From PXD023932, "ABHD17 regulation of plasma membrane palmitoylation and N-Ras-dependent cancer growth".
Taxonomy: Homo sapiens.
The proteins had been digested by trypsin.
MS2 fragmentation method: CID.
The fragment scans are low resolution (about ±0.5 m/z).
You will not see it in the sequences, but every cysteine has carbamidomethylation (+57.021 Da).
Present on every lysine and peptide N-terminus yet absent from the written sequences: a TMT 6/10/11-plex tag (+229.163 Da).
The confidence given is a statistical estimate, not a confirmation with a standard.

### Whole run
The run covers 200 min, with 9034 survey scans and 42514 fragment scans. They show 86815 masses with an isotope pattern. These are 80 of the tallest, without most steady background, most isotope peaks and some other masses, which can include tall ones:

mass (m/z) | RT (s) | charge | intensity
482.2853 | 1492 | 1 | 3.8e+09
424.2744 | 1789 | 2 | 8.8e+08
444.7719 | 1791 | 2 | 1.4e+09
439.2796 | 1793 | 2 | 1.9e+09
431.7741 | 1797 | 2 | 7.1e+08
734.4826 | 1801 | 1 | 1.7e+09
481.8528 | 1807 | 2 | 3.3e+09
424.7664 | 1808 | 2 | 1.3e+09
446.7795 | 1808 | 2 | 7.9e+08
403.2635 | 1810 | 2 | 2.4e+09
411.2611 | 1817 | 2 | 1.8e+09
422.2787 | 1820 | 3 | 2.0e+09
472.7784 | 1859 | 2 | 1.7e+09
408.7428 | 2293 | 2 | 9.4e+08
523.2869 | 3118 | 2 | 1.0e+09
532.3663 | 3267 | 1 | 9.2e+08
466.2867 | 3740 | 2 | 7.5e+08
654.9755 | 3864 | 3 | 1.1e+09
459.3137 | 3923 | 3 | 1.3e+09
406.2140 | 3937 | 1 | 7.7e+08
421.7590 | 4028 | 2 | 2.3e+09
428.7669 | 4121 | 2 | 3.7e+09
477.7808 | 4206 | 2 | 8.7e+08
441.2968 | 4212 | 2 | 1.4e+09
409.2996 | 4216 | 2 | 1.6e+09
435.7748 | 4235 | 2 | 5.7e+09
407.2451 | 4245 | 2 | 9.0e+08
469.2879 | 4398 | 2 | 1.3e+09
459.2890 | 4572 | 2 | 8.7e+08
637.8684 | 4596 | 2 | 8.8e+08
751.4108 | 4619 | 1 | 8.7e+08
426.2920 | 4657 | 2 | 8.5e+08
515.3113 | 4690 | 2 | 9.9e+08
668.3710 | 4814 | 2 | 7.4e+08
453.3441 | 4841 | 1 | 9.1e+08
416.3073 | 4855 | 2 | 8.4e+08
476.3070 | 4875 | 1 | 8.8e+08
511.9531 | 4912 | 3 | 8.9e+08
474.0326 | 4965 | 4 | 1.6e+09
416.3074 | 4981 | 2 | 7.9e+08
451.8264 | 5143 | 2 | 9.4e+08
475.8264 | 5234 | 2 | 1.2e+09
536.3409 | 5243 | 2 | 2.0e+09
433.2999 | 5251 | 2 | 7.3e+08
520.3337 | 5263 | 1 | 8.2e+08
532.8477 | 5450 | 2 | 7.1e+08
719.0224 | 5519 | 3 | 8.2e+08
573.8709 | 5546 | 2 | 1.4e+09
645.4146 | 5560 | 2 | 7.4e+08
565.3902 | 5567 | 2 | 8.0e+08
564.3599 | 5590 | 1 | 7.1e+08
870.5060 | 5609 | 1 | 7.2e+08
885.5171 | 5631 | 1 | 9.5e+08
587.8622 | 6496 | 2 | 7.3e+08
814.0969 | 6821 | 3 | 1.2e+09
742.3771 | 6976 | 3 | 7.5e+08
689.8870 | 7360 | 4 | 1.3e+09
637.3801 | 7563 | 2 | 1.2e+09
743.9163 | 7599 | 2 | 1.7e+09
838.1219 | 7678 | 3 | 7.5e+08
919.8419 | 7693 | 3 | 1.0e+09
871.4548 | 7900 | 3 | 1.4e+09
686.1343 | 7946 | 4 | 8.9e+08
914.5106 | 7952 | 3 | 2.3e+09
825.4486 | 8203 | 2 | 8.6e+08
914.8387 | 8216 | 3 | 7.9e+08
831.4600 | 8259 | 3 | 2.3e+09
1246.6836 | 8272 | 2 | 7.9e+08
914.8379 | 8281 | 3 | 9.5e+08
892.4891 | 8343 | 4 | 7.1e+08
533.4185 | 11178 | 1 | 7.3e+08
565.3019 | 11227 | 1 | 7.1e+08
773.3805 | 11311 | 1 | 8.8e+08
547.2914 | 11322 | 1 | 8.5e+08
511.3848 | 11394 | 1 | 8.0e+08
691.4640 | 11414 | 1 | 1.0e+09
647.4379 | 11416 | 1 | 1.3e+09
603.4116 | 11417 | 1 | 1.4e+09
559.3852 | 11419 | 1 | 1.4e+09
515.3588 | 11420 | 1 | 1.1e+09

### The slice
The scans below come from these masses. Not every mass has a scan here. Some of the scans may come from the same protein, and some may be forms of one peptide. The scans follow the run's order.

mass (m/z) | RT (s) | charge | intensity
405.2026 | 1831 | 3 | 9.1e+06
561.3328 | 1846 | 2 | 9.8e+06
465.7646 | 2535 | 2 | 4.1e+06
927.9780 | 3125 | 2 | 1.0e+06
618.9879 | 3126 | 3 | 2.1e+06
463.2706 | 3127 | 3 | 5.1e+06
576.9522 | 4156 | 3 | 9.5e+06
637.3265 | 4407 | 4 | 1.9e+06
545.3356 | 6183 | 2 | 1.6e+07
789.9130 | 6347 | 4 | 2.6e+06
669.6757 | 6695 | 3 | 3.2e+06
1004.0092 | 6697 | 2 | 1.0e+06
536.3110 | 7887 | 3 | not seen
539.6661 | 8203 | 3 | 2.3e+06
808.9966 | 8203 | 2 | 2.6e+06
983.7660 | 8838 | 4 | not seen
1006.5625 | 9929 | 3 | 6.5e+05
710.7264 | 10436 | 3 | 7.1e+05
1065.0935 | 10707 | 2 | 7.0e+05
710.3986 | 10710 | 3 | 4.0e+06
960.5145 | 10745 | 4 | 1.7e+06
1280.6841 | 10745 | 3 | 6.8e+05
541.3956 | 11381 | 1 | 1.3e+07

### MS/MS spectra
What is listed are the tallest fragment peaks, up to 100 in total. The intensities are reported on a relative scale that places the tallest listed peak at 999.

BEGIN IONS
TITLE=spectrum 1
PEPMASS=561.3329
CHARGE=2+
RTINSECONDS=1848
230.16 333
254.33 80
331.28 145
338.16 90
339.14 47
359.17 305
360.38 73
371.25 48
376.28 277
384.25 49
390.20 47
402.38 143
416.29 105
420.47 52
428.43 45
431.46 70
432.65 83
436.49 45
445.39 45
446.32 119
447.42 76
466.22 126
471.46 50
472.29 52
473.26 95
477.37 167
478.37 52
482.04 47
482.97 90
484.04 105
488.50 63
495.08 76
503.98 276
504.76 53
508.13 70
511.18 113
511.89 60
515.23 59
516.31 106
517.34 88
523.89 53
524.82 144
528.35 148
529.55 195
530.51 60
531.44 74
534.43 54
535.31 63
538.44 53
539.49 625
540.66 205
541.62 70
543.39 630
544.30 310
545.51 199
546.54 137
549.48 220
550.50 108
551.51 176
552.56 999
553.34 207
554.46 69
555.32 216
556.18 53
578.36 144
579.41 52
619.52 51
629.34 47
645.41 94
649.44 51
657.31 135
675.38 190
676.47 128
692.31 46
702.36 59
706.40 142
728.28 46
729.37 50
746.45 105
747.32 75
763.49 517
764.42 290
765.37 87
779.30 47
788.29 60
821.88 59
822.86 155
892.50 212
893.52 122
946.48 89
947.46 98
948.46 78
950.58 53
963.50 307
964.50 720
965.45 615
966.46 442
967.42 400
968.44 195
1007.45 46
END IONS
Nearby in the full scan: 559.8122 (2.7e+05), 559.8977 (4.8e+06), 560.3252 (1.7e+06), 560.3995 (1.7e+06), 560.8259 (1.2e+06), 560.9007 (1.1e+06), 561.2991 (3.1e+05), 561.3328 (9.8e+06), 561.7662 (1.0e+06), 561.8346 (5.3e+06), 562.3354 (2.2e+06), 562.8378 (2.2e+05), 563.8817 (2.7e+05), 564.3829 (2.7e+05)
Peak annotations: [(331.28, "a1"), (359.17, "b1"), (376.28, "y1"), (416.29, "b2"), (445.39, "a3"), (473.26, "b3"), (477.37, "y2"), (478.37, "y2 iso1"), (552.56, "precursor-H2O 2+"), (578.36, "y3"), (579.41, "y3 iso1"), (645.41, "b5"), (649.44, "y4"), (706.40, "y5"), (746.45, "b6"), (763.49, "y6"), (764.42, "y6 iso1")]
Putative peptide: EGGATTK
Certainty: 0.99
Source protein: Consortin (CNST, Q6PJW8)

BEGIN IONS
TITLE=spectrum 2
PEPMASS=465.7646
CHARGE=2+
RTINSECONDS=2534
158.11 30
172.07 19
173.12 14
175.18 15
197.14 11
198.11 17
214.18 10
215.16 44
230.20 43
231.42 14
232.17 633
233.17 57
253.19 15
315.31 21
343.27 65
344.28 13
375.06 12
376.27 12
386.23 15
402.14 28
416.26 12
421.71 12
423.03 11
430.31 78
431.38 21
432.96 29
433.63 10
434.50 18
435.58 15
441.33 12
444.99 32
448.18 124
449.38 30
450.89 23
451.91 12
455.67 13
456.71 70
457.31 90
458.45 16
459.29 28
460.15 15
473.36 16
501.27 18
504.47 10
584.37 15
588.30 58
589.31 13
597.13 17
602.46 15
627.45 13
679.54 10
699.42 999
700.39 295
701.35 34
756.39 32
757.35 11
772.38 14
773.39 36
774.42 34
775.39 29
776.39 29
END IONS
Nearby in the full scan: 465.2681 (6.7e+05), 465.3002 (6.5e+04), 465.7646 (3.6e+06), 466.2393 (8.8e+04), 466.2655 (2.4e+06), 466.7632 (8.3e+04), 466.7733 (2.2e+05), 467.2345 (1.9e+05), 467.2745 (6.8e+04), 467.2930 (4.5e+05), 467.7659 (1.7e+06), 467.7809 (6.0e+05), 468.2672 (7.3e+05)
Peak annotations: [(158.11, "y1-NH3"), (215.16, "y2-NH3"), (232.17, "y2"), (430.31, "b2"), (431.38, "b2 iso1"), (699.42, "b5"), (700.39, "b5 iso1"), (756.39, "b6"), (757.35, "b6 iso1")]
Putative peptide: TVDGPGR
Certainty: 0.50
Alternatives: another sequence or form [0.50]
Source protein: Proprotein convertase subtilisin/kexin type 6 (PCSK6, P29122), if the peptide is right

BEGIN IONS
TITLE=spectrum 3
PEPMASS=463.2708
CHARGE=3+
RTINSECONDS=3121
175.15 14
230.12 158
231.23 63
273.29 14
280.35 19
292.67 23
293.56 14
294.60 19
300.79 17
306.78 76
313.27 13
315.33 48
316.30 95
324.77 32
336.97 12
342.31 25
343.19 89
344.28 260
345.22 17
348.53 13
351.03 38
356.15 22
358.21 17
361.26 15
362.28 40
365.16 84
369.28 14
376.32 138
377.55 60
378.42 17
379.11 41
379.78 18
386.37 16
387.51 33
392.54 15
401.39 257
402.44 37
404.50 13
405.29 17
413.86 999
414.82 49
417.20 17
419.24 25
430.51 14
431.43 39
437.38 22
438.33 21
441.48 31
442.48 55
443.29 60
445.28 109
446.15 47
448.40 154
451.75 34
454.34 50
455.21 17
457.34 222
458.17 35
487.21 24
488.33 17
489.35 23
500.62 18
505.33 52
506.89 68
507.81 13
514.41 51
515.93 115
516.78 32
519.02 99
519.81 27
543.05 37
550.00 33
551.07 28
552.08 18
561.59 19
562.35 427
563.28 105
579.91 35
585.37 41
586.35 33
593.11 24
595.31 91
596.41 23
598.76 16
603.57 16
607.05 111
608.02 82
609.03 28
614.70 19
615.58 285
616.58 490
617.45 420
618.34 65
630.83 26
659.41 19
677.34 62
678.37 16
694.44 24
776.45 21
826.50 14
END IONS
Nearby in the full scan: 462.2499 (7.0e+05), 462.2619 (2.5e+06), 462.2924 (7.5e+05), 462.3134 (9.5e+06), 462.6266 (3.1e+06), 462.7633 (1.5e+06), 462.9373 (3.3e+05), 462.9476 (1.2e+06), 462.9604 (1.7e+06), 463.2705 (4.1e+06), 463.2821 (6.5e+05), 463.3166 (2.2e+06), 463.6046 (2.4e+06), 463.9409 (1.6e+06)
Peak annotations: [(376.32, "y1"), (413.86, "b5 2+"), (457.34, "precursor-H2O 3+"), (505.33, "y2"), (562.35, "y3"), (563.28, "y3 iso1"), (595.31, "b3-NH3"), (596.41, "b3-NH3 iso1"), (677.34, "y4"), (678.37, "y4 iso1"), (776.45, "y5")]
Putative peptide: RPEVDGEK
Certainty: 0.99
Source protein: Small ribosomal subunit protein bS1m (MRPS28, Q9Y2Q9)

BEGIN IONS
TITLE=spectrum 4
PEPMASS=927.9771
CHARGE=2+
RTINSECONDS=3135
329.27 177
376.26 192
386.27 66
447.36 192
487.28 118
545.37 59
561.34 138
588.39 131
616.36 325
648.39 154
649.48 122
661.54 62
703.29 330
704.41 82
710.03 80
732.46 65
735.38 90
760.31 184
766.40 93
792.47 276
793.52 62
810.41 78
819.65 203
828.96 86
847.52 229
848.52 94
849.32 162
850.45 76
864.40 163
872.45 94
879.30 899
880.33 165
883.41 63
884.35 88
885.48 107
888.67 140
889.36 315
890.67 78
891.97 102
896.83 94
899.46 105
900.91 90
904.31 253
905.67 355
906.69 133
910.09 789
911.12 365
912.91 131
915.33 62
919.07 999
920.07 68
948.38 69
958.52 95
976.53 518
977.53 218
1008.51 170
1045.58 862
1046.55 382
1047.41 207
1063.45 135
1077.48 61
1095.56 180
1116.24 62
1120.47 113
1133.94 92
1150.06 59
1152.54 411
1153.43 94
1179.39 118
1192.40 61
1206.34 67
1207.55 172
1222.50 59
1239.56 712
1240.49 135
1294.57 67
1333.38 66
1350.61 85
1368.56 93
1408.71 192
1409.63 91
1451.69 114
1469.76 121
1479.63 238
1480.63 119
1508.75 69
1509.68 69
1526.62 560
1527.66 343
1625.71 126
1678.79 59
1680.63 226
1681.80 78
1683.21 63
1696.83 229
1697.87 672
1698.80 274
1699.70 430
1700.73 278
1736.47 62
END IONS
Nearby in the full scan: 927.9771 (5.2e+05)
Peak annotations: [(329.27, "b1"), (376.26, "y1"), (386.27, "b2"), (447.36, "y2"), (487.28, "b3"), (561.34, "y3"), (588.39, "a4"), (616.36, "b4"), (648.39, "y4"), (703.29, "b5"), (704.41, "b5 iso1"), (732.46, "a6"), (735.38, "y5"), (760.31, "b6"), (792.47, "y6"), (793.52, "y6 iso1"), (847.52, "b7"), (848.52, "b7 iso1"), (879.30, "y7"), (880.33, "y7 iso1"), (919.07, "precursor-H2O 2+"), (948.38, "a8"), (958.52, "b8-H2O"), (976.53, "b8"), (977.53, "b8 iso1"), (1008.51, "y8"), (1045.58, "b9-H2O"), (1046.55, "b9-H2O iso1"), (1063.45, "b9"), (1077.48, "y9-H2O"), (1095.56, "y9"), (1120.47, "b10"), (1152.54, "y10"), (1153.43, "y10 iso1"), (1207.55, "b11"), (1222.50, "y11-NH3"), (1239.56, "y11"), (1240.49, "y11 iso1"), (1294.57, "b12"), (1350.61, "y12-H2O"), (1368.56, "y12"), (1408.71, "b13"), (1409.63, "b13 iso1"), (1451.69, "y13-H2O or a14"), (1469.76, "y13"), (1479.63, "b14"), (1480.63, "b14 iso1"), (1508.75, "y14-H2O"), (1526.62, "y14"), (1527.66, "y14 iso1")]
Putative peptide: VGTESGSESGSSNAK
Certainty: 0.99
Source protein: Small ribosomal subunit protein bS1m (MRPS28, Q9Y2Q9)

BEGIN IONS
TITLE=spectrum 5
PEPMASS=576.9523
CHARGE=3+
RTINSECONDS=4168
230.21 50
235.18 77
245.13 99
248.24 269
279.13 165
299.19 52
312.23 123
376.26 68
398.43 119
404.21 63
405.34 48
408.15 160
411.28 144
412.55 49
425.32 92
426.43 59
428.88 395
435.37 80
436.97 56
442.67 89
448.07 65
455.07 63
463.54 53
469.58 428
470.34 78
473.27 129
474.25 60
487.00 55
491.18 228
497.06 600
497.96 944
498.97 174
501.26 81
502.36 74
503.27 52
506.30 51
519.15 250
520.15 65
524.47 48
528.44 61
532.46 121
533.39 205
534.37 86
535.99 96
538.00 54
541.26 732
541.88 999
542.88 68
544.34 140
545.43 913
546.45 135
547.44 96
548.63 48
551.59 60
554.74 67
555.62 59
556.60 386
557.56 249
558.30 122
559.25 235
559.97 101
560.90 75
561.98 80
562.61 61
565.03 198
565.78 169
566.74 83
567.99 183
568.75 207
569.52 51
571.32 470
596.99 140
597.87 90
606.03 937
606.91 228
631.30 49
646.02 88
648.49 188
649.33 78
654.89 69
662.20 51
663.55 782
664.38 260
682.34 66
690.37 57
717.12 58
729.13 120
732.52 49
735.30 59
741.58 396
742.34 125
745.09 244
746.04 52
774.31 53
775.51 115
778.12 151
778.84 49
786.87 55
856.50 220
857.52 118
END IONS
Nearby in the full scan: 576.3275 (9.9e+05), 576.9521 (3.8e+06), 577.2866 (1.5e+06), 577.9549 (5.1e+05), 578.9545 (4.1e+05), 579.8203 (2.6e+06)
Peak annotations: no assignments
Putative peptide: unknown

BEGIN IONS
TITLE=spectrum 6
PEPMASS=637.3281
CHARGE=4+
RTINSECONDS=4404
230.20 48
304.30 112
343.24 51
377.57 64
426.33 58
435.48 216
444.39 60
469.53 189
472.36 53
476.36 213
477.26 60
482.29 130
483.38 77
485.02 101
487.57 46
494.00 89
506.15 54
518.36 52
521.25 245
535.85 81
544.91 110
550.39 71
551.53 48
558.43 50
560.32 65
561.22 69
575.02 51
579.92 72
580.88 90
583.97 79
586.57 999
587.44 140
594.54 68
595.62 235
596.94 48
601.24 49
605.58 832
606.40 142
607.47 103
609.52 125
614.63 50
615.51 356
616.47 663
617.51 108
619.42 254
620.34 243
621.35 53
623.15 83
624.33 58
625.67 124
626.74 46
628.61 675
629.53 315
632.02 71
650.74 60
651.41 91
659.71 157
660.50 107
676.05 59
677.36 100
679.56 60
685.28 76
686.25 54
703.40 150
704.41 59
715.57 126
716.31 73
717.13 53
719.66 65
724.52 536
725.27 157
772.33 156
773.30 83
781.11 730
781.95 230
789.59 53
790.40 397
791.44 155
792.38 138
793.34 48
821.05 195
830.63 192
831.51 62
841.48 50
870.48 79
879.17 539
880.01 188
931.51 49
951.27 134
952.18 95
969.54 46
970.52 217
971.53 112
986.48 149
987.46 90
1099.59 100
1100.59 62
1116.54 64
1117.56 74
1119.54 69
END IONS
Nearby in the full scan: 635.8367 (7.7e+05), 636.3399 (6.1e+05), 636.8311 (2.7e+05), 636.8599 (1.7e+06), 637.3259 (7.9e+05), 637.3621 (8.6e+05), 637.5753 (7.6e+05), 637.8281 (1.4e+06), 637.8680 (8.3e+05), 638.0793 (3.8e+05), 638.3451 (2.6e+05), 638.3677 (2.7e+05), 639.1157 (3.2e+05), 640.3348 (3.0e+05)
Peak annotations: [(472.36, "b2"), (476.36, "y9 2+"), (518.36, "y5"), (521.25, "y14 3+"), (544.91, "y10 2+"), (586.57, "y16 3+"), (595.62, "y11 2+"), (615.51, "y17 3+"), (616.47, "b4"), (617.51, "b4 iso1"), (659.71, "y12 2+"), (677.36, "b17 3+"), (703.40, "b5"), (704.41, "b5 iso1"), (724.52, "y13 2+"), (781.11, "y14 2+"), (790.40, "b6"), (791.44, "b6 iso1"), (830.63, "y15 2+"), (879.17, "y16 2+"), (951.27, "b16 2+ or y9"), (986.48, "b8"), (987.46, "b8 iso1"), (1099.59, "b9"), (1100.59, "b9 iso1")]
Putative peptide: ELSGSSPVLEETHPAHQQGASR
Certainty: 0.99
Source protein: Lysosomal alpha-glucosidase (GAA, P10253)

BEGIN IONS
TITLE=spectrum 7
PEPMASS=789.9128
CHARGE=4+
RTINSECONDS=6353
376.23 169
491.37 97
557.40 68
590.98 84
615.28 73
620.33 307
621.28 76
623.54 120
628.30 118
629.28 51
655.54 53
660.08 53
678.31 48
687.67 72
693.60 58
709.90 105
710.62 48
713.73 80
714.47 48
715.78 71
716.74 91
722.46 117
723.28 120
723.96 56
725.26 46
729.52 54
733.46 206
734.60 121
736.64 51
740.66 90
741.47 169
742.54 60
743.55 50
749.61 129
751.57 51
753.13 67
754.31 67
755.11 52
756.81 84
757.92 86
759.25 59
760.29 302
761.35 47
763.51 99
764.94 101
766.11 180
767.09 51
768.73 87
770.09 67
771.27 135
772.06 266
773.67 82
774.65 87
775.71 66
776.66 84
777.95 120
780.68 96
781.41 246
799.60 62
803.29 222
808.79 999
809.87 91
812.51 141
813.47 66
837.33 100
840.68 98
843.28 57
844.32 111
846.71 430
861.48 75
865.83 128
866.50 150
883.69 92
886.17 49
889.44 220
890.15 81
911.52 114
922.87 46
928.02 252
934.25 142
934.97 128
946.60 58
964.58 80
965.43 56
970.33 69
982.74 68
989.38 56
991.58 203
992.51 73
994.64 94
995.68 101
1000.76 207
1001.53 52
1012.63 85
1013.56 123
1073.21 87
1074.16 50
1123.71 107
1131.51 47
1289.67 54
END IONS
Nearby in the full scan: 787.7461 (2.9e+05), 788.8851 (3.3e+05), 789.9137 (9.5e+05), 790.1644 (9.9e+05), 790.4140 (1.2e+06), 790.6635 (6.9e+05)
Peak annotations: no assignments
Putative peptide: no peptide assigned

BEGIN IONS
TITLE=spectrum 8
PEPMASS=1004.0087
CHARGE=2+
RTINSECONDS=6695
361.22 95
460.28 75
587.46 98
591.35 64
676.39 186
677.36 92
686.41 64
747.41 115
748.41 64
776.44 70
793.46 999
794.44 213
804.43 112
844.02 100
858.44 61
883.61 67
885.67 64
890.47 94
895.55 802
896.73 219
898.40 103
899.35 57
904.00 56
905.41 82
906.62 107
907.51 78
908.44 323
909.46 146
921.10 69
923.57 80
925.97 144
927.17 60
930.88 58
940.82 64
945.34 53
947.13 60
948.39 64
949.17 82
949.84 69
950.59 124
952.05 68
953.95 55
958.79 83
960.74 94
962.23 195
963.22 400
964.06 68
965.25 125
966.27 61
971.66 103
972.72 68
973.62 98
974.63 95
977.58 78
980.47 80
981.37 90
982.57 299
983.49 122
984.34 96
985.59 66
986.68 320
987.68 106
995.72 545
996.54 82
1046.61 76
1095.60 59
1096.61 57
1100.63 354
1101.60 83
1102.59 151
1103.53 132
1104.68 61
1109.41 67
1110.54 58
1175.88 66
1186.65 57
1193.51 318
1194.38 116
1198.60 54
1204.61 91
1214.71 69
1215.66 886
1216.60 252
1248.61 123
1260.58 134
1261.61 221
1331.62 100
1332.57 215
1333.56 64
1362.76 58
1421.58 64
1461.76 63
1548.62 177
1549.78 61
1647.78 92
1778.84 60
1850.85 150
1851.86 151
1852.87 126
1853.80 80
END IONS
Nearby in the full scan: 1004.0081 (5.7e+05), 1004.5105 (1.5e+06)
Peak annotations: [(361.22, "b1"), (591.35, "y3"), (676.39, "b4"), (677.36, "b4 iso1"), (747.41, "b5"), (748.41, "b5 iso1"), (776.44, "a6"), (804.43, "b6"), (898.40, "y5"), (899.35, "y5 iso1"), (905.41, "b7"), (962.23, "b8"), (1102.59, "y7"), (1103.53, "y7 iso1"), (1109.41, "b9"), (1110.54, "b9 iso1"), (1186.65, "y8-NH3"), (1260.58, "y9"), (1331.62, "y10")]
Putative peptide: MVSEAGTGFCFNTK
Certainty: 0.90
Source protein: Large ribosomal subunit protein bL33m (MRPL33, O75394)

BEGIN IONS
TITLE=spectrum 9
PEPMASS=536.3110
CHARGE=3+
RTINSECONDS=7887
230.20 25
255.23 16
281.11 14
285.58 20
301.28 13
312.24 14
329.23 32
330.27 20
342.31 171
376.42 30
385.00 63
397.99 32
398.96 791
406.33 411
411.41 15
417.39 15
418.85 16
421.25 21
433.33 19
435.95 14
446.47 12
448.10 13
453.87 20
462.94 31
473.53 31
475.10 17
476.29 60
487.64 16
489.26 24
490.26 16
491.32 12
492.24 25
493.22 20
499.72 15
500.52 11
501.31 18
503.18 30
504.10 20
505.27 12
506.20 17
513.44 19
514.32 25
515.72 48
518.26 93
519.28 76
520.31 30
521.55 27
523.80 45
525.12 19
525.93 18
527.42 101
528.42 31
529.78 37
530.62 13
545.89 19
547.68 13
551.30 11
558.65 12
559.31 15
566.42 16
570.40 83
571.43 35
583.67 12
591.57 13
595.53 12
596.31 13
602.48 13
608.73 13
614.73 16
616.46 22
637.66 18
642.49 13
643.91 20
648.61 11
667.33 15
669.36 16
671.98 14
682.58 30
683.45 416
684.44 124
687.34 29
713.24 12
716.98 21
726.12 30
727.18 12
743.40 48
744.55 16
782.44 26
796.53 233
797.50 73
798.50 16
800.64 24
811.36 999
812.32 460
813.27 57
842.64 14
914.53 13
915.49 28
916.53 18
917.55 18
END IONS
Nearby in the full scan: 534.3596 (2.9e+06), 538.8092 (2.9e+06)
Peak annotations: [(329.23, "b1"), (342.31, "b4 2+"), (398.96, "b5 2+"), (406.33, "y6 2+"), (462.94, "y7 2+"), (570.40, "b3"), (571.43, "b3 iso1"), (683.45, "b4"), (684.44, "b4 iso1"), (716.98, "b10 2+"), (796.53, "b5"), (797.50, "b5 iso1"), (811.36, "y6"), (812.32, "y6 iso1")]
Putative peptide: VIQIIPYDFNR
Certainty: 0.99
Source protein: Receptor-type tyrosine-protein phosphatase epsilon (PTPRE, P23469)

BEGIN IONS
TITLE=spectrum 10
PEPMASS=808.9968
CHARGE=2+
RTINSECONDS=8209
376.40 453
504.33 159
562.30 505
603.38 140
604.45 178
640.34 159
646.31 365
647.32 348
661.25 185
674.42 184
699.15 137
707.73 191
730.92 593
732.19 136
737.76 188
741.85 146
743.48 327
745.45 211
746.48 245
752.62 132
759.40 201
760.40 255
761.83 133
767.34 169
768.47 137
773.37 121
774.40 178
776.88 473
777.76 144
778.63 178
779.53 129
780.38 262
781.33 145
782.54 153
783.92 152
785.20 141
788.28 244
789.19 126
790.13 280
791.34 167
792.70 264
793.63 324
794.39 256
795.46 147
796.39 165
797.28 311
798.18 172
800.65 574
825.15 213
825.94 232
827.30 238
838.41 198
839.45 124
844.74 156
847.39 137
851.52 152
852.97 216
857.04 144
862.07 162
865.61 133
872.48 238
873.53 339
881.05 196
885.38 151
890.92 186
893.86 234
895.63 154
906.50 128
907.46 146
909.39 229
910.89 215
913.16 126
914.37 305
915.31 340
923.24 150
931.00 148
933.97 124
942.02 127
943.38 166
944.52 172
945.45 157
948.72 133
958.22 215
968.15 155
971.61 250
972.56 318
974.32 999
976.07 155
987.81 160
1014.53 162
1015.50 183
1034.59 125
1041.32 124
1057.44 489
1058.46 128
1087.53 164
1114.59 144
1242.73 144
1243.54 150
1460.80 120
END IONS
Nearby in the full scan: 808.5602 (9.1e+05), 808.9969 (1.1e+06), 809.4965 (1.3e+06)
Peak annotations: [(376.40, "y1"), (504.33, "y2"), (603.38, "y3"), (646.31, "b4"), (674.42, "y4"), (745.45, "y5"), (759.40, "b5"), (872.48, "b6"), (943.38, "b7"), (971.61, "y7"), (1014.53, "b8")]
Putative peptide: GMIDLIAAVQK
Certainty: 0.90
Source protein: Receptor-type tyrosine-protein phosphatase epsilon (PTPRE, P23469)

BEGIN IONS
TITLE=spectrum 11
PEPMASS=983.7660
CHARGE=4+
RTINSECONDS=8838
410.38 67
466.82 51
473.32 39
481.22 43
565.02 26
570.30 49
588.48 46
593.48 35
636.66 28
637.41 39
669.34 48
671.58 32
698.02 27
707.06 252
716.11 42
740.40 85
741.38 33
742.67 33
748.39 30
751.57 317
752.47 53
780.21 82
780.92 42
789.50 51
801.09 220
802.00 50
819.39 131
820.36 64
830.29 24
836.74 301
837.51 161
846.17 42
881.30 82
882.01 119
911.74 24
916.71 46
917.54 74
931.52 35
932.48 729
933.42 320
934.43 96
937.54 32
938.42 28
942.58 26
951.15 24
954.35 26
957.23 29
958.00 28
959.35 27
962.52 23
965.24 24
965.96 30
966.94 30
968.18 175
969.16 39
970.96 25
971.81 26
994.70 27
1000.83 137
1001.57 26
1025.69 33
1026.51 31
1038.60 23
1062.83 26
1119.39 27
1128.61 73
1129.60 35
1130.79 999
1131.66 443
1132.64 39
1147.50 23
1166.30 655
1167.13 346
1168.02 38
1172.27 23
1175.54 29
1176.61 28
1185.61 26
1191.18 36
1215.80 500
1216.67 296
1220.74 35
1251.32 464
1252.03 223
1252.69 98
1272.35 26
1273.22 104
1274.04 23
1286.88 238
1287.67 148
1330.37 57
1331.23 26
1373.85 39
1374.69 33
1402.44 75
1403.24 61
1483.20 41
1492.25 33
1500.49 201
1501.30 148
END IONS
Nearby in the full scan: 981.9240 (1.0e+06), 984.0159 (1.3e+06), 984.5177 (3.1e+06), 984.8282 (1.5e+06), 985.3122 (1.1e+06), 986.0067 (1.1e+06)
Peak annotations: [(473.32, "b3"), (748.39, "b5"), (751.57, "b14 2+"), (801.09, "b15 2+"), (819.39, "b6"), (820.36, "b6 iso1"), (881.30, "y26-H2O 3+"), (932.48, "b7"), (933.42, "b7 iso1"), (968.18, "y29 3+"), (1000.83, "y30 3+"), (1128.61, "b9"), (1129.60, "b9 iso1"), (1130.79, "y21 2+"), (1166.30, "y22 2+"), (1175.54, "y11"), (1185.61, "b10"), (1215.80, "y23 2+"), (1251.32, "y24 2+"), (1286.88, "y25 2+"), (1373.85, "y27 2+"), (1500.49, "y30 2+")]
Putative peptide: GADFQALPVGSSAAVAPLGLQLMCTAPPGAVQGHWAR as its M+1 isotope
Certainty: 0.90
Source protein: Thrombomodulin (THBD, P07204)

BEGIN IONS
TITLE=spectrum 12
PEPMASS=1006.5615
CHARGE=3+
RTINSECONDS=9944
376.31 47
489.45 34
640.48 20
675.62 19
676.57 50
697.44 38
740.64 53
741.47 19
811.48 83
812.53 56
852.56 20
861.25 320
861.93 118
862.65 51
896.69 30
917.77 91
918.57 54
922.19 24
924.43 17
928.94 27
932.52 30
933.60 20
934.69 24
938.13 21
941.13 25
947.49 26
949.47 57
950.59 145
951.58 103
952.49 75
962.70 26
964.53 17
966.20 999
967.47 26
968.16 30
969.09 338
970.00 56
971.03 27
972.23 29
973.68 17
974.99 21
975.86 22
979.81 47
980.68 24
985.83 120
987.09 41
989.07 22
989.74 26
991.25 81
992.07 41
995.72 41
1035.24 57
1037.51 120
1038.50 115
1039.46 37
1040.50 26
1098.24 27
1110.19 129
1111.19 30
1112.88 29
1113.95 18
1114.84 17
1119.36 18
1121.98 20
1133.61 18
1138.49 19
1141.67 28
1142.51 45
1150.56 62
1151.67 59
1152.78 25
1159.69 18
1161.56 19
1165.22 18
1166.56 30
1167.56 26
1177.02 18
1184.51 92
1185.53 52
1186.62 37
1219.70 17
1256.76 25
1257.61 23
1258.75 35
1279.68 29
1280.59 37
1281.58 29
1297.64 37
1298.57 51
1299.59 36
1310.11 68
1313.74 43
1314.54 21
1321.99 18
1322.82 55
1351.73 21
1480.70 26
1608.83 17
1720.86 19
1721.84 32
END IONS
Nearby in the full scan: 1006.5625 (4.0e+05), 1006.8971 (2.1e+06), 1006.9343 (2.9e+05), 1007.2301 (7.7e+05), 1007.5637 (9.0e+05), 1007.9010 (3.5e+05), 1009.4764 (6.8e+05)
Peak annotations: [(376.31, "y1"), (697.44, "b4"), (811.48, "b5"), (812.53, "b5 iso1"), (861.25, "b13 2+"), (917.77, "b14 2+"), (932.52, "y6-H2O"), (933.60, "y6-H2O iso1"), (950.59, "y6"), (951.58, "y6 iso1"), (991.25, "y15 2+ or b15 2+"), (1037.51, "y7 or b7"), (1150.56, "b8"), (1166.56, "y8-H2O"), (1184.51, "y8"), (1185.53, "y8 iso1"), (1279.68, "b9"), (1280.59, "y9-NH3"), (1281.58, "y9-NH3 iso1"), (1297.64, "y9"), (1720.86, "b13"), (1721.84, "y13-NH3")]
Putative peptide: LQLLNPEIEAEQILM[Oxidation]SPNSYIK
Certainty: 0.90
Source protein: Nuclear pore membrane glycoprotein 210 (NUP210, Q8TEM1)

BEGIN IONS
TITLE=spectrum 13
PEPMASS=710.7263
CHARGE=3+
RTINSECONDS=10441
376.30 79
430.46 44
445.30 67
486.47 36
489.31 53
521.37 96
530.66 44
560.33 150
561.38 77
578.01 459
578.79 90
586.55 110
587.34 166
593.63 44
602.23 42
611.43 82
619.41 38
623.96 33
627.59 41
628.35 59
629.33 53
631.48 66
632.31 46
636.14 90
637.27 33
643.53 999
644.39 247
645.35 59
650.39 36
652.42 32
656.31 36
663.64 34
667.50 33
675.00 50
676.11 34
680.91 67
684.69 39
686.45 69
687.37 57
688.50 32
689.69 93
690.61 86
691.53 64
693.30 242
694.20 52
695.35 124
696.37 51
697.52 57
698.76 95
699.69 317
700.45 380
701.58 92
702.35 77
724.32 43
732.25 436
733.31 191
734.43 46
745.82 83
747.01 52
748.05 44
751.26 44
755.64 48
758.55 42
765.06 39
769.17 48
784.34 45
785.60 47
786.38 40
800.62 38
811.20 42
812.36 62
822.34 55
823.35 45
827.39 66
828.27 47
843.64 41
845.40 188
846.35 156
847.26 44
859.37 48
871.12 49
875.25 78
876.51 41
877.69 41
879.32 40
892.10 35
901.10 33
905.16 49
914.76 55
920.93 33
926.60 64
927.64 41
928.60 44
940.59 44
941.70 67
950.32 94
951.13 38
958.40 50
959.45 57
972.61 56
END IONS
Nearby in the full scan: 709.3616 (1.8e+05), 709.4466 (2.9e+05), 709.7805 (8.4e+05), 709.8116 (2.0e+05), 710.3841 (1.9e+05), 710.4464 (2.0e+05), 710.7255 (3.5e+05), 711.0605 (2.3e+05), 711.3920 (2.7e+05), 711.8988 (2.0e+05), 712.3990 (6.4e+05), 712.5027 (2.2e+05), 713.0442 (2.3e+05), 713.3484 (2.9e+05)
Peak annotations: [(445.30, "y5"), (560.33, "y6"), (578.01, "b10-H2O 2+"), (643.53, "b11 2+"), (699.69, "b12 2+"), (732.25, "y8"), (733.31, "y8 iso1"), (845.40, "y9"), (859.37, "b7"), (950.32, "b18 2+"), (958.40, "y10"), (972.61, "b8")]
Putative peptide: SSVAADVISLLLN[Deamidated]GDGGVGR
Certainty: 0.80
Alternatives: another sequence or form [0.20]
Source protein: Thrombomodulin (THBD, P07204), if the peptide is right

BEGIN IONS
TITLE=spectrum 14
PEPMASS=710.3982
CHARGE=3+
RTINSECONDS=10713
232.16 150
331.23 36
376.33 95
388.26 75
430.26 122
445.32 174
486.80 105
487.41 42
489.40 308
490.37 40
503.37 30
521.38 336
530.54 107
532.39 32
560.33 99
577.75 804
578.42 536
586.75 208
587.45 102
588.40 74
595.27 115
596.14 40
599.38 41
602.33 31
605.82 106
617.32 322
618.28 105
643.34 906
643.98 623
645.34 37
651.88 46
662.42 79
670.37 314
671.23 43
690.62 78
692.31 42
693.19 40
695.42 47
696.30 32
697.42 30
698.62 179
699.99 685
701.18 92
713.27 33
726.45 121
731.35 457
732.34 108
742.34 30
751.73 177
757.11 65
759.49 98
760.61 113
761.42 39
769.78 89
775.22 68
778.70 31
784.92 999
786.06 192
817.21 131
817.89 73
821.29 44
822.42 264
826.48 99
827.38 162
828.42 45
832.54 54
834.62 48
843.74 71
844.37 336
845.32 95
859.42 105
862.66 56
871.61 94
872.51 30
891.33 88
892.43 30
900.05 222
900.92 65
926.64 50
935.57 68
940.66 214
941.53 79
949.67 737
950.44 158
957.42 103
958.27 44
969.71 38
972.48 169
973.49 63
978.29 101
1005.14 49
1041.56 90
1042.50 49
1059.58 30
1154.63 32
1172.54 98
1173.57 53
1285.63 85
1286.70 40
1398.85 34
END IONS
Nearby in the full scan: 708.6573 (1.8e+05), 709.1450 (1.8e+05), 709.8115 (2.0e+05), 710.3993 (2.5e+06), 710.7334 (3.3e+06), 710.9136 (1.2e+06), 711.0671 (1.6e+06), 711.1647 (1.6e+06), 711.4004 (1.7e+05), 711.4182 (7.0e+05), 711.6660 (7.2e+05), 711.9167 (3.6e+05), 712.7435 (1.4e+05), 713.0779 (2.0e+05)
Peak annotations: [(232.16, "y2"), (331.23, "y3"), (376.33, "a2"), (388.26, "y4"), (430.26, "b7 2+"), (445.32, "y5"), (486.80, "b8 2+"), (503.37, "b3"), (530.54, "b9 2+"), (560.33, "y6"), (577.75, "b10-H2O 2+"), (586.75, "b10 2+"), (599.38, "y7-H2O"), (617.32, "y7"), (618.28, "y7 iso1"), (643.34, "b11 2+"), (645.34, "b5"), (699.99, "b12 2+"), (713.27, "y8-H2O"), (731.35, "y8"), (732.34, "y8 iso1"), (757.11, "b13 2+"), (826.48, "y9-H2O"), (827.38, "y9-NH3"), (828.42, "y9-NH3 iso1"), (844.37, "y9"), (845.32, "y9 iso1"), (859.42, "b7"), (871.61, "b16 2+"), (900.05, "b17 2+"), (940.66, "b18-H2O 2+"), (949.67, "b18 2+"), (957.42, "y10"), (958.27, "y10 iso1"), (972.48, "b8"), (973.49, "b8 iso1"), (978.29, "b19 2+"), (1041.56, "b9-H2O"), (1042.50, "b9-H2O iso1"), (1059.58, "b9"), (1154.63, "b10-H2O"), (1172.54, "b10"), (1173.57, "b10 iso1"), (1285.63, "b11"), (1286.70, "b11 iso1"), (1398.85, "b12")]
Putative peptide: SSVAADVISLLLNGDGGVGR
Certainty: 0.99
Source protein: Thrombomodulin (THBD, P07204)

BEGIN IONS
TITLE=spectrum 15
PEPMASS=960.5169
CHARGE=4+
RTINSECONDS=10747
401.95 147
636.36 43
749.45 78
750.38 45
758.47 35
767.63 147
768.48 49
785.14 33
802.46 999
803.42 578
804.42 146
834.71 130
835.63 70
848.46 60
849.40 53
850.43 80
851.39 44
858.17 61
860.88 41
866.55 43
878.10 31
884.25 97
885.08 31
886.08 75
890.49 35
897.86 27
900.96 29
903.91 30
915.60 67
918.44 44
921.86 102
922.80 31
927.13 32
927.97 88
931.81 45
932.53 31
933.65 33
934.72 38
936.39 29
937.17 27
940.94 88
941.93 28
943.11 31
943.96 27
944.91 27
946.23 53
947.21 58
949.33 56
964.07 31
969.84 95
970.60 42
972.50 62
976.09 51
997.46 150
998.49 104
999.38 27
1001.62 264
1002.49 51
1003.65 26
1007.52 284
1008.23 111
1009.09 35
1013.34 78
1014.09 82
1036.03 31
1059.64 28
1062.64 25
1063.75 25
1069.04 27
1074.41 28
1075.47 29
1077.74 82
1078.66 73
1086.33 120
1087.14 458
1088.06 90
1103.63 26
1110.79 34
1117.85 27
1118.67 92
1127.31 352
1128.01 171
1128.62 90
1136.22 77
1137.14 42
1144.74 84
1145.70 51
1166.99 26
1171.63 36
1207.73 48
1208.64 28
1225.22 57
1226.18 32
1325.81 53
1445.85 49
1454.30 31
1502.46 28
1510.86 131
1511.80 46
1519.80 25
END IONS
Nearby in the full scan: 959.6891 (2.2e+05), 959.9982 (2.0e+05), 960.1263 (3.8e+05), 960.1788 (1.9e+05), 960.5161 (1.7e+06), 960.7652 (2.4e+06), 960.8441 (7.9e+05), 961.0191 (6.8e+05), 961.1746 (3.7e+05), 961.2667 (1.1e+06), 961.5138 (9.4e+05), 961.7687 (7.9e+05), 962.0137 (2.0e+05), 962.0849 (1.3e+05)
Peak annotations: [(401.95, "y8 2+"), (802.46, "y8"), (803.42, "y8 iso1"), (834.71, "y17 2+"), (850.43, "b6"), (851.39, "b6 iso1"), (915.60, "y9"), (997.46, "b7"), (998.49, "b7 iso1"), (1059.64, "y11"), (1077.74, "b17-H2O 2+"), (1086.33, "b17 2+"), (1127.31, "b18-H2O 2+"), (1144.74, "y22 2+"), (1207.73, "b9"), (1208.64, "b9 iso1")]
Putative peptide: AEVTGYFPLGTWYDLQTVPVEALGSLPPPPAAPR
Certainty: 0.90
Source protein: Lysosomal alpha-glucosidase (GAA, P10253)

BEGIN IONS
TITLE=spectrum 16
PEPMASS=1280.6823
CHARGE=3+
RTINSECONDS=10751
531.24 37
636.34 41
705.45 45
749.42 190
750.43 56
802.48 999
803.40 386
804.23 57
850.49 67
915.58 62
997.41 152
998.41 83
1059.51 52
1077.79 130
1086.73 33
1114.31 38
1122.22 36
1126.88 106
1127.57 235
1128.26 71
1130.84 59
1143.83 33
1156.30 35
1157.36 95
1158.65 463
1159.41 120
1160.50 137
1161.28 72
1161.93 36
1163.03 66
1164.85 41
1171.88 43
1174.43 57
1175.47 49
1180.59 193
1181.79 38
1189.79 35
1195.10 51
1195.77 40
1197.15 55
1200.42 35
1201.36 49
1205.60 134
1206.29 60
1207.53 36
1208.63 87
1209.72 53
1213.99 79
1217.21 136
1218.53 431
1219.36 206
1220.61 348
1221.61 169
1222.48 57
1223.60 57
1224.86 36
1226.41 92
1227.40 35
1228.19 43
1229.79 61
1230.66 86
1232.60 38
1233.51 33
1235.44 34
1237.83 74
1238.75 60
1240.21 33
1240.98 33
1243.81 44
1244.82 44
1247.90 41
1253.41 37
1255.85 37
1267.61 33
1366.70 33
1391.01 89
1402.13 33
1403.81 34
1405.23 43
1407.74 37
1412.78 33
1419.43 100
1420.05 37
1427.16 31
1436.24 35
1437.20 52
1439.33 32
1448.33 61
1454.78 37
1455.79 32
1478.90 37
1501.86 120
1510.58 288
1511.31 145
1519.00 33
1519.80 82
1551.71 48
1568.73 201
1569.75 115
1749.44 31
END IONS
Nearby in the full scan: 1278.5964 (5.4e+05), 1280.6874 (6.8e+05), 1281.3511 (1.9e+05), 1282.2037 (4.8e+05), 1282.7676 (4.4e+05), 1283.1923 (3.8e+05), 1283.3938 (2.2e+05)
Peak annotations: [(705.45, "y7"), (802.48, "y8"), (803.40, "y8 iso1"), (850.49, "b6"), (997.41, "b7"), (998.41, "b7 iso1"), (1059.51, "y11"), (1126.88, "b18-H2O 2+"), (1391.01, "b23 2+"), (1419.43, "b24 2+"), (1551.71, "b12"), (1568.73, "y16"), (1569.75, "y16 iso1")]
Putative peptide: AEVTGYFPLGTWYDLQTVPVEALGSLPPPPAAPR as its M+1 isotope
Certainty: 0.85
Alternatives: another sequence or form [0.15]
Source protein: Lysosomal alpha-glucosidase (GAA, P10253)

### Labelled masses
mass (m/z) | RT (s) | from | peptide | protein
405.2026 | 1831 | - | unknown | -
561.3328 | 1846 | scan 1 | EGGATTK | CNST
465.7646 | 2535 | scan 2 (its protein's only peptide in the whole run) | TVDGPGR (uncertain) | PCSK6, if the peptide is right (rests on one peptide)
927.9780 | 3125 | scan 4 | VGTESGSESGSSNAK | MRPS28
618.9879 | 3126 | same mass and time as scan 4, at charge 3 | VGTESGSESGSSNAK | MRPS28
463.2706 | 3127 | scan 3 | RPEVDGEK | MRPS28
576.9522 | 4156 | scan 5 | unknown | -
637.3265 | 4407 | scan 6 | ELSGSSPVLEETHPAHQQGASR | GAA
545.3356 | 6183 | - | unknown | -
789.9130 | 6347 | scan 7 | unknown | -
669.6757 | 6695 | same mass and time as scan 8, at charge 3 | MVSEAGTGFCFNTK | MRPL33
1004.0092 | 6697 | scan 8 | MVSEAGTGFCFNTK | MRPL33
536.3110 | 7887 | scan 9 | VIQIIPYDFNR | PTPRE
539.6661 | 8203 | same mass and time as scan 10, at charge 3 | GMIDLIAAVQK | PTPRE
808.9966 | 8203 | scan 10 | GMIDLIAAVQK | PTPRE
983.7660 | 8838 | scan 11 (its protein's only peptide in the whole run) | GADFQALPVGSSAAVAPLGLQLMCTAPPGAVQGHWAR as its M+1 isotope | THBD (rests on one peptide)
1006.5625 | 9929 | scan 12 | LQLLNPEIEAEQILM[Oxidation]SPNSYIK | NUP210
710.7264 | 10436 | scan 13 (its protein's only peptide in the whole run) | SSVAADVISLLLN[Deamidated]GDGGVGR (uncertain) | THBD, if the peptide is right (rests on one peptide)
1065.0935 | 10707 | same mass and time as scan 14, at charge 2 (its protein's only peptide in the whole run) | SSVAADVISLLLNGDGGVGR | THBD (rests on one peptide)
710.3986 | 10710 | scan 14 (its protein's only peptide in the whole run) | SSVAADVISLLLNGDGGVGR | THBD (rests on one peptide)
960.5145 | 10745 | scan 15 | AEVTGYFPLGTWYDLQTVPVEALGSLPPPPAAPR | GAA
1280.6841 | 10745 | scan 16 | AEVTGYFPLGTWYDLQTVPVEALGSLPPPPAAPR as its M+1 isotope | GAA
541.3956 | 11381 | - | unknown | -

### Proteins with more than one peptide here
- Scans 3 and 4: 2 peptides of Small ribosomal subunit protein bS1m (MRPS28, Q9Y2Q9). These scans cover residues 29-43 and 126-133 of its 187 residues.
- Scans 6, 15 and 16: 2 peptides of Lysosomal alpha-glucosidase (GAA, P10253). These scans cover residues 41-62 and 761-794 of its 952 residues.
- Scans 9 and 10: 2 peptides of Receptor-type tyrosine-protein phosphatase epsilon (PTPRE, P23469). These scans cover residues 457-467 and 606-616 of its 700 residues.
- Scans 11 and 14: 2 peptides of Thrombomodulin (THBD, P07204). These scans cover residues 64-83 and 201-237 of its 575 residues. Scan 13 may belong here too.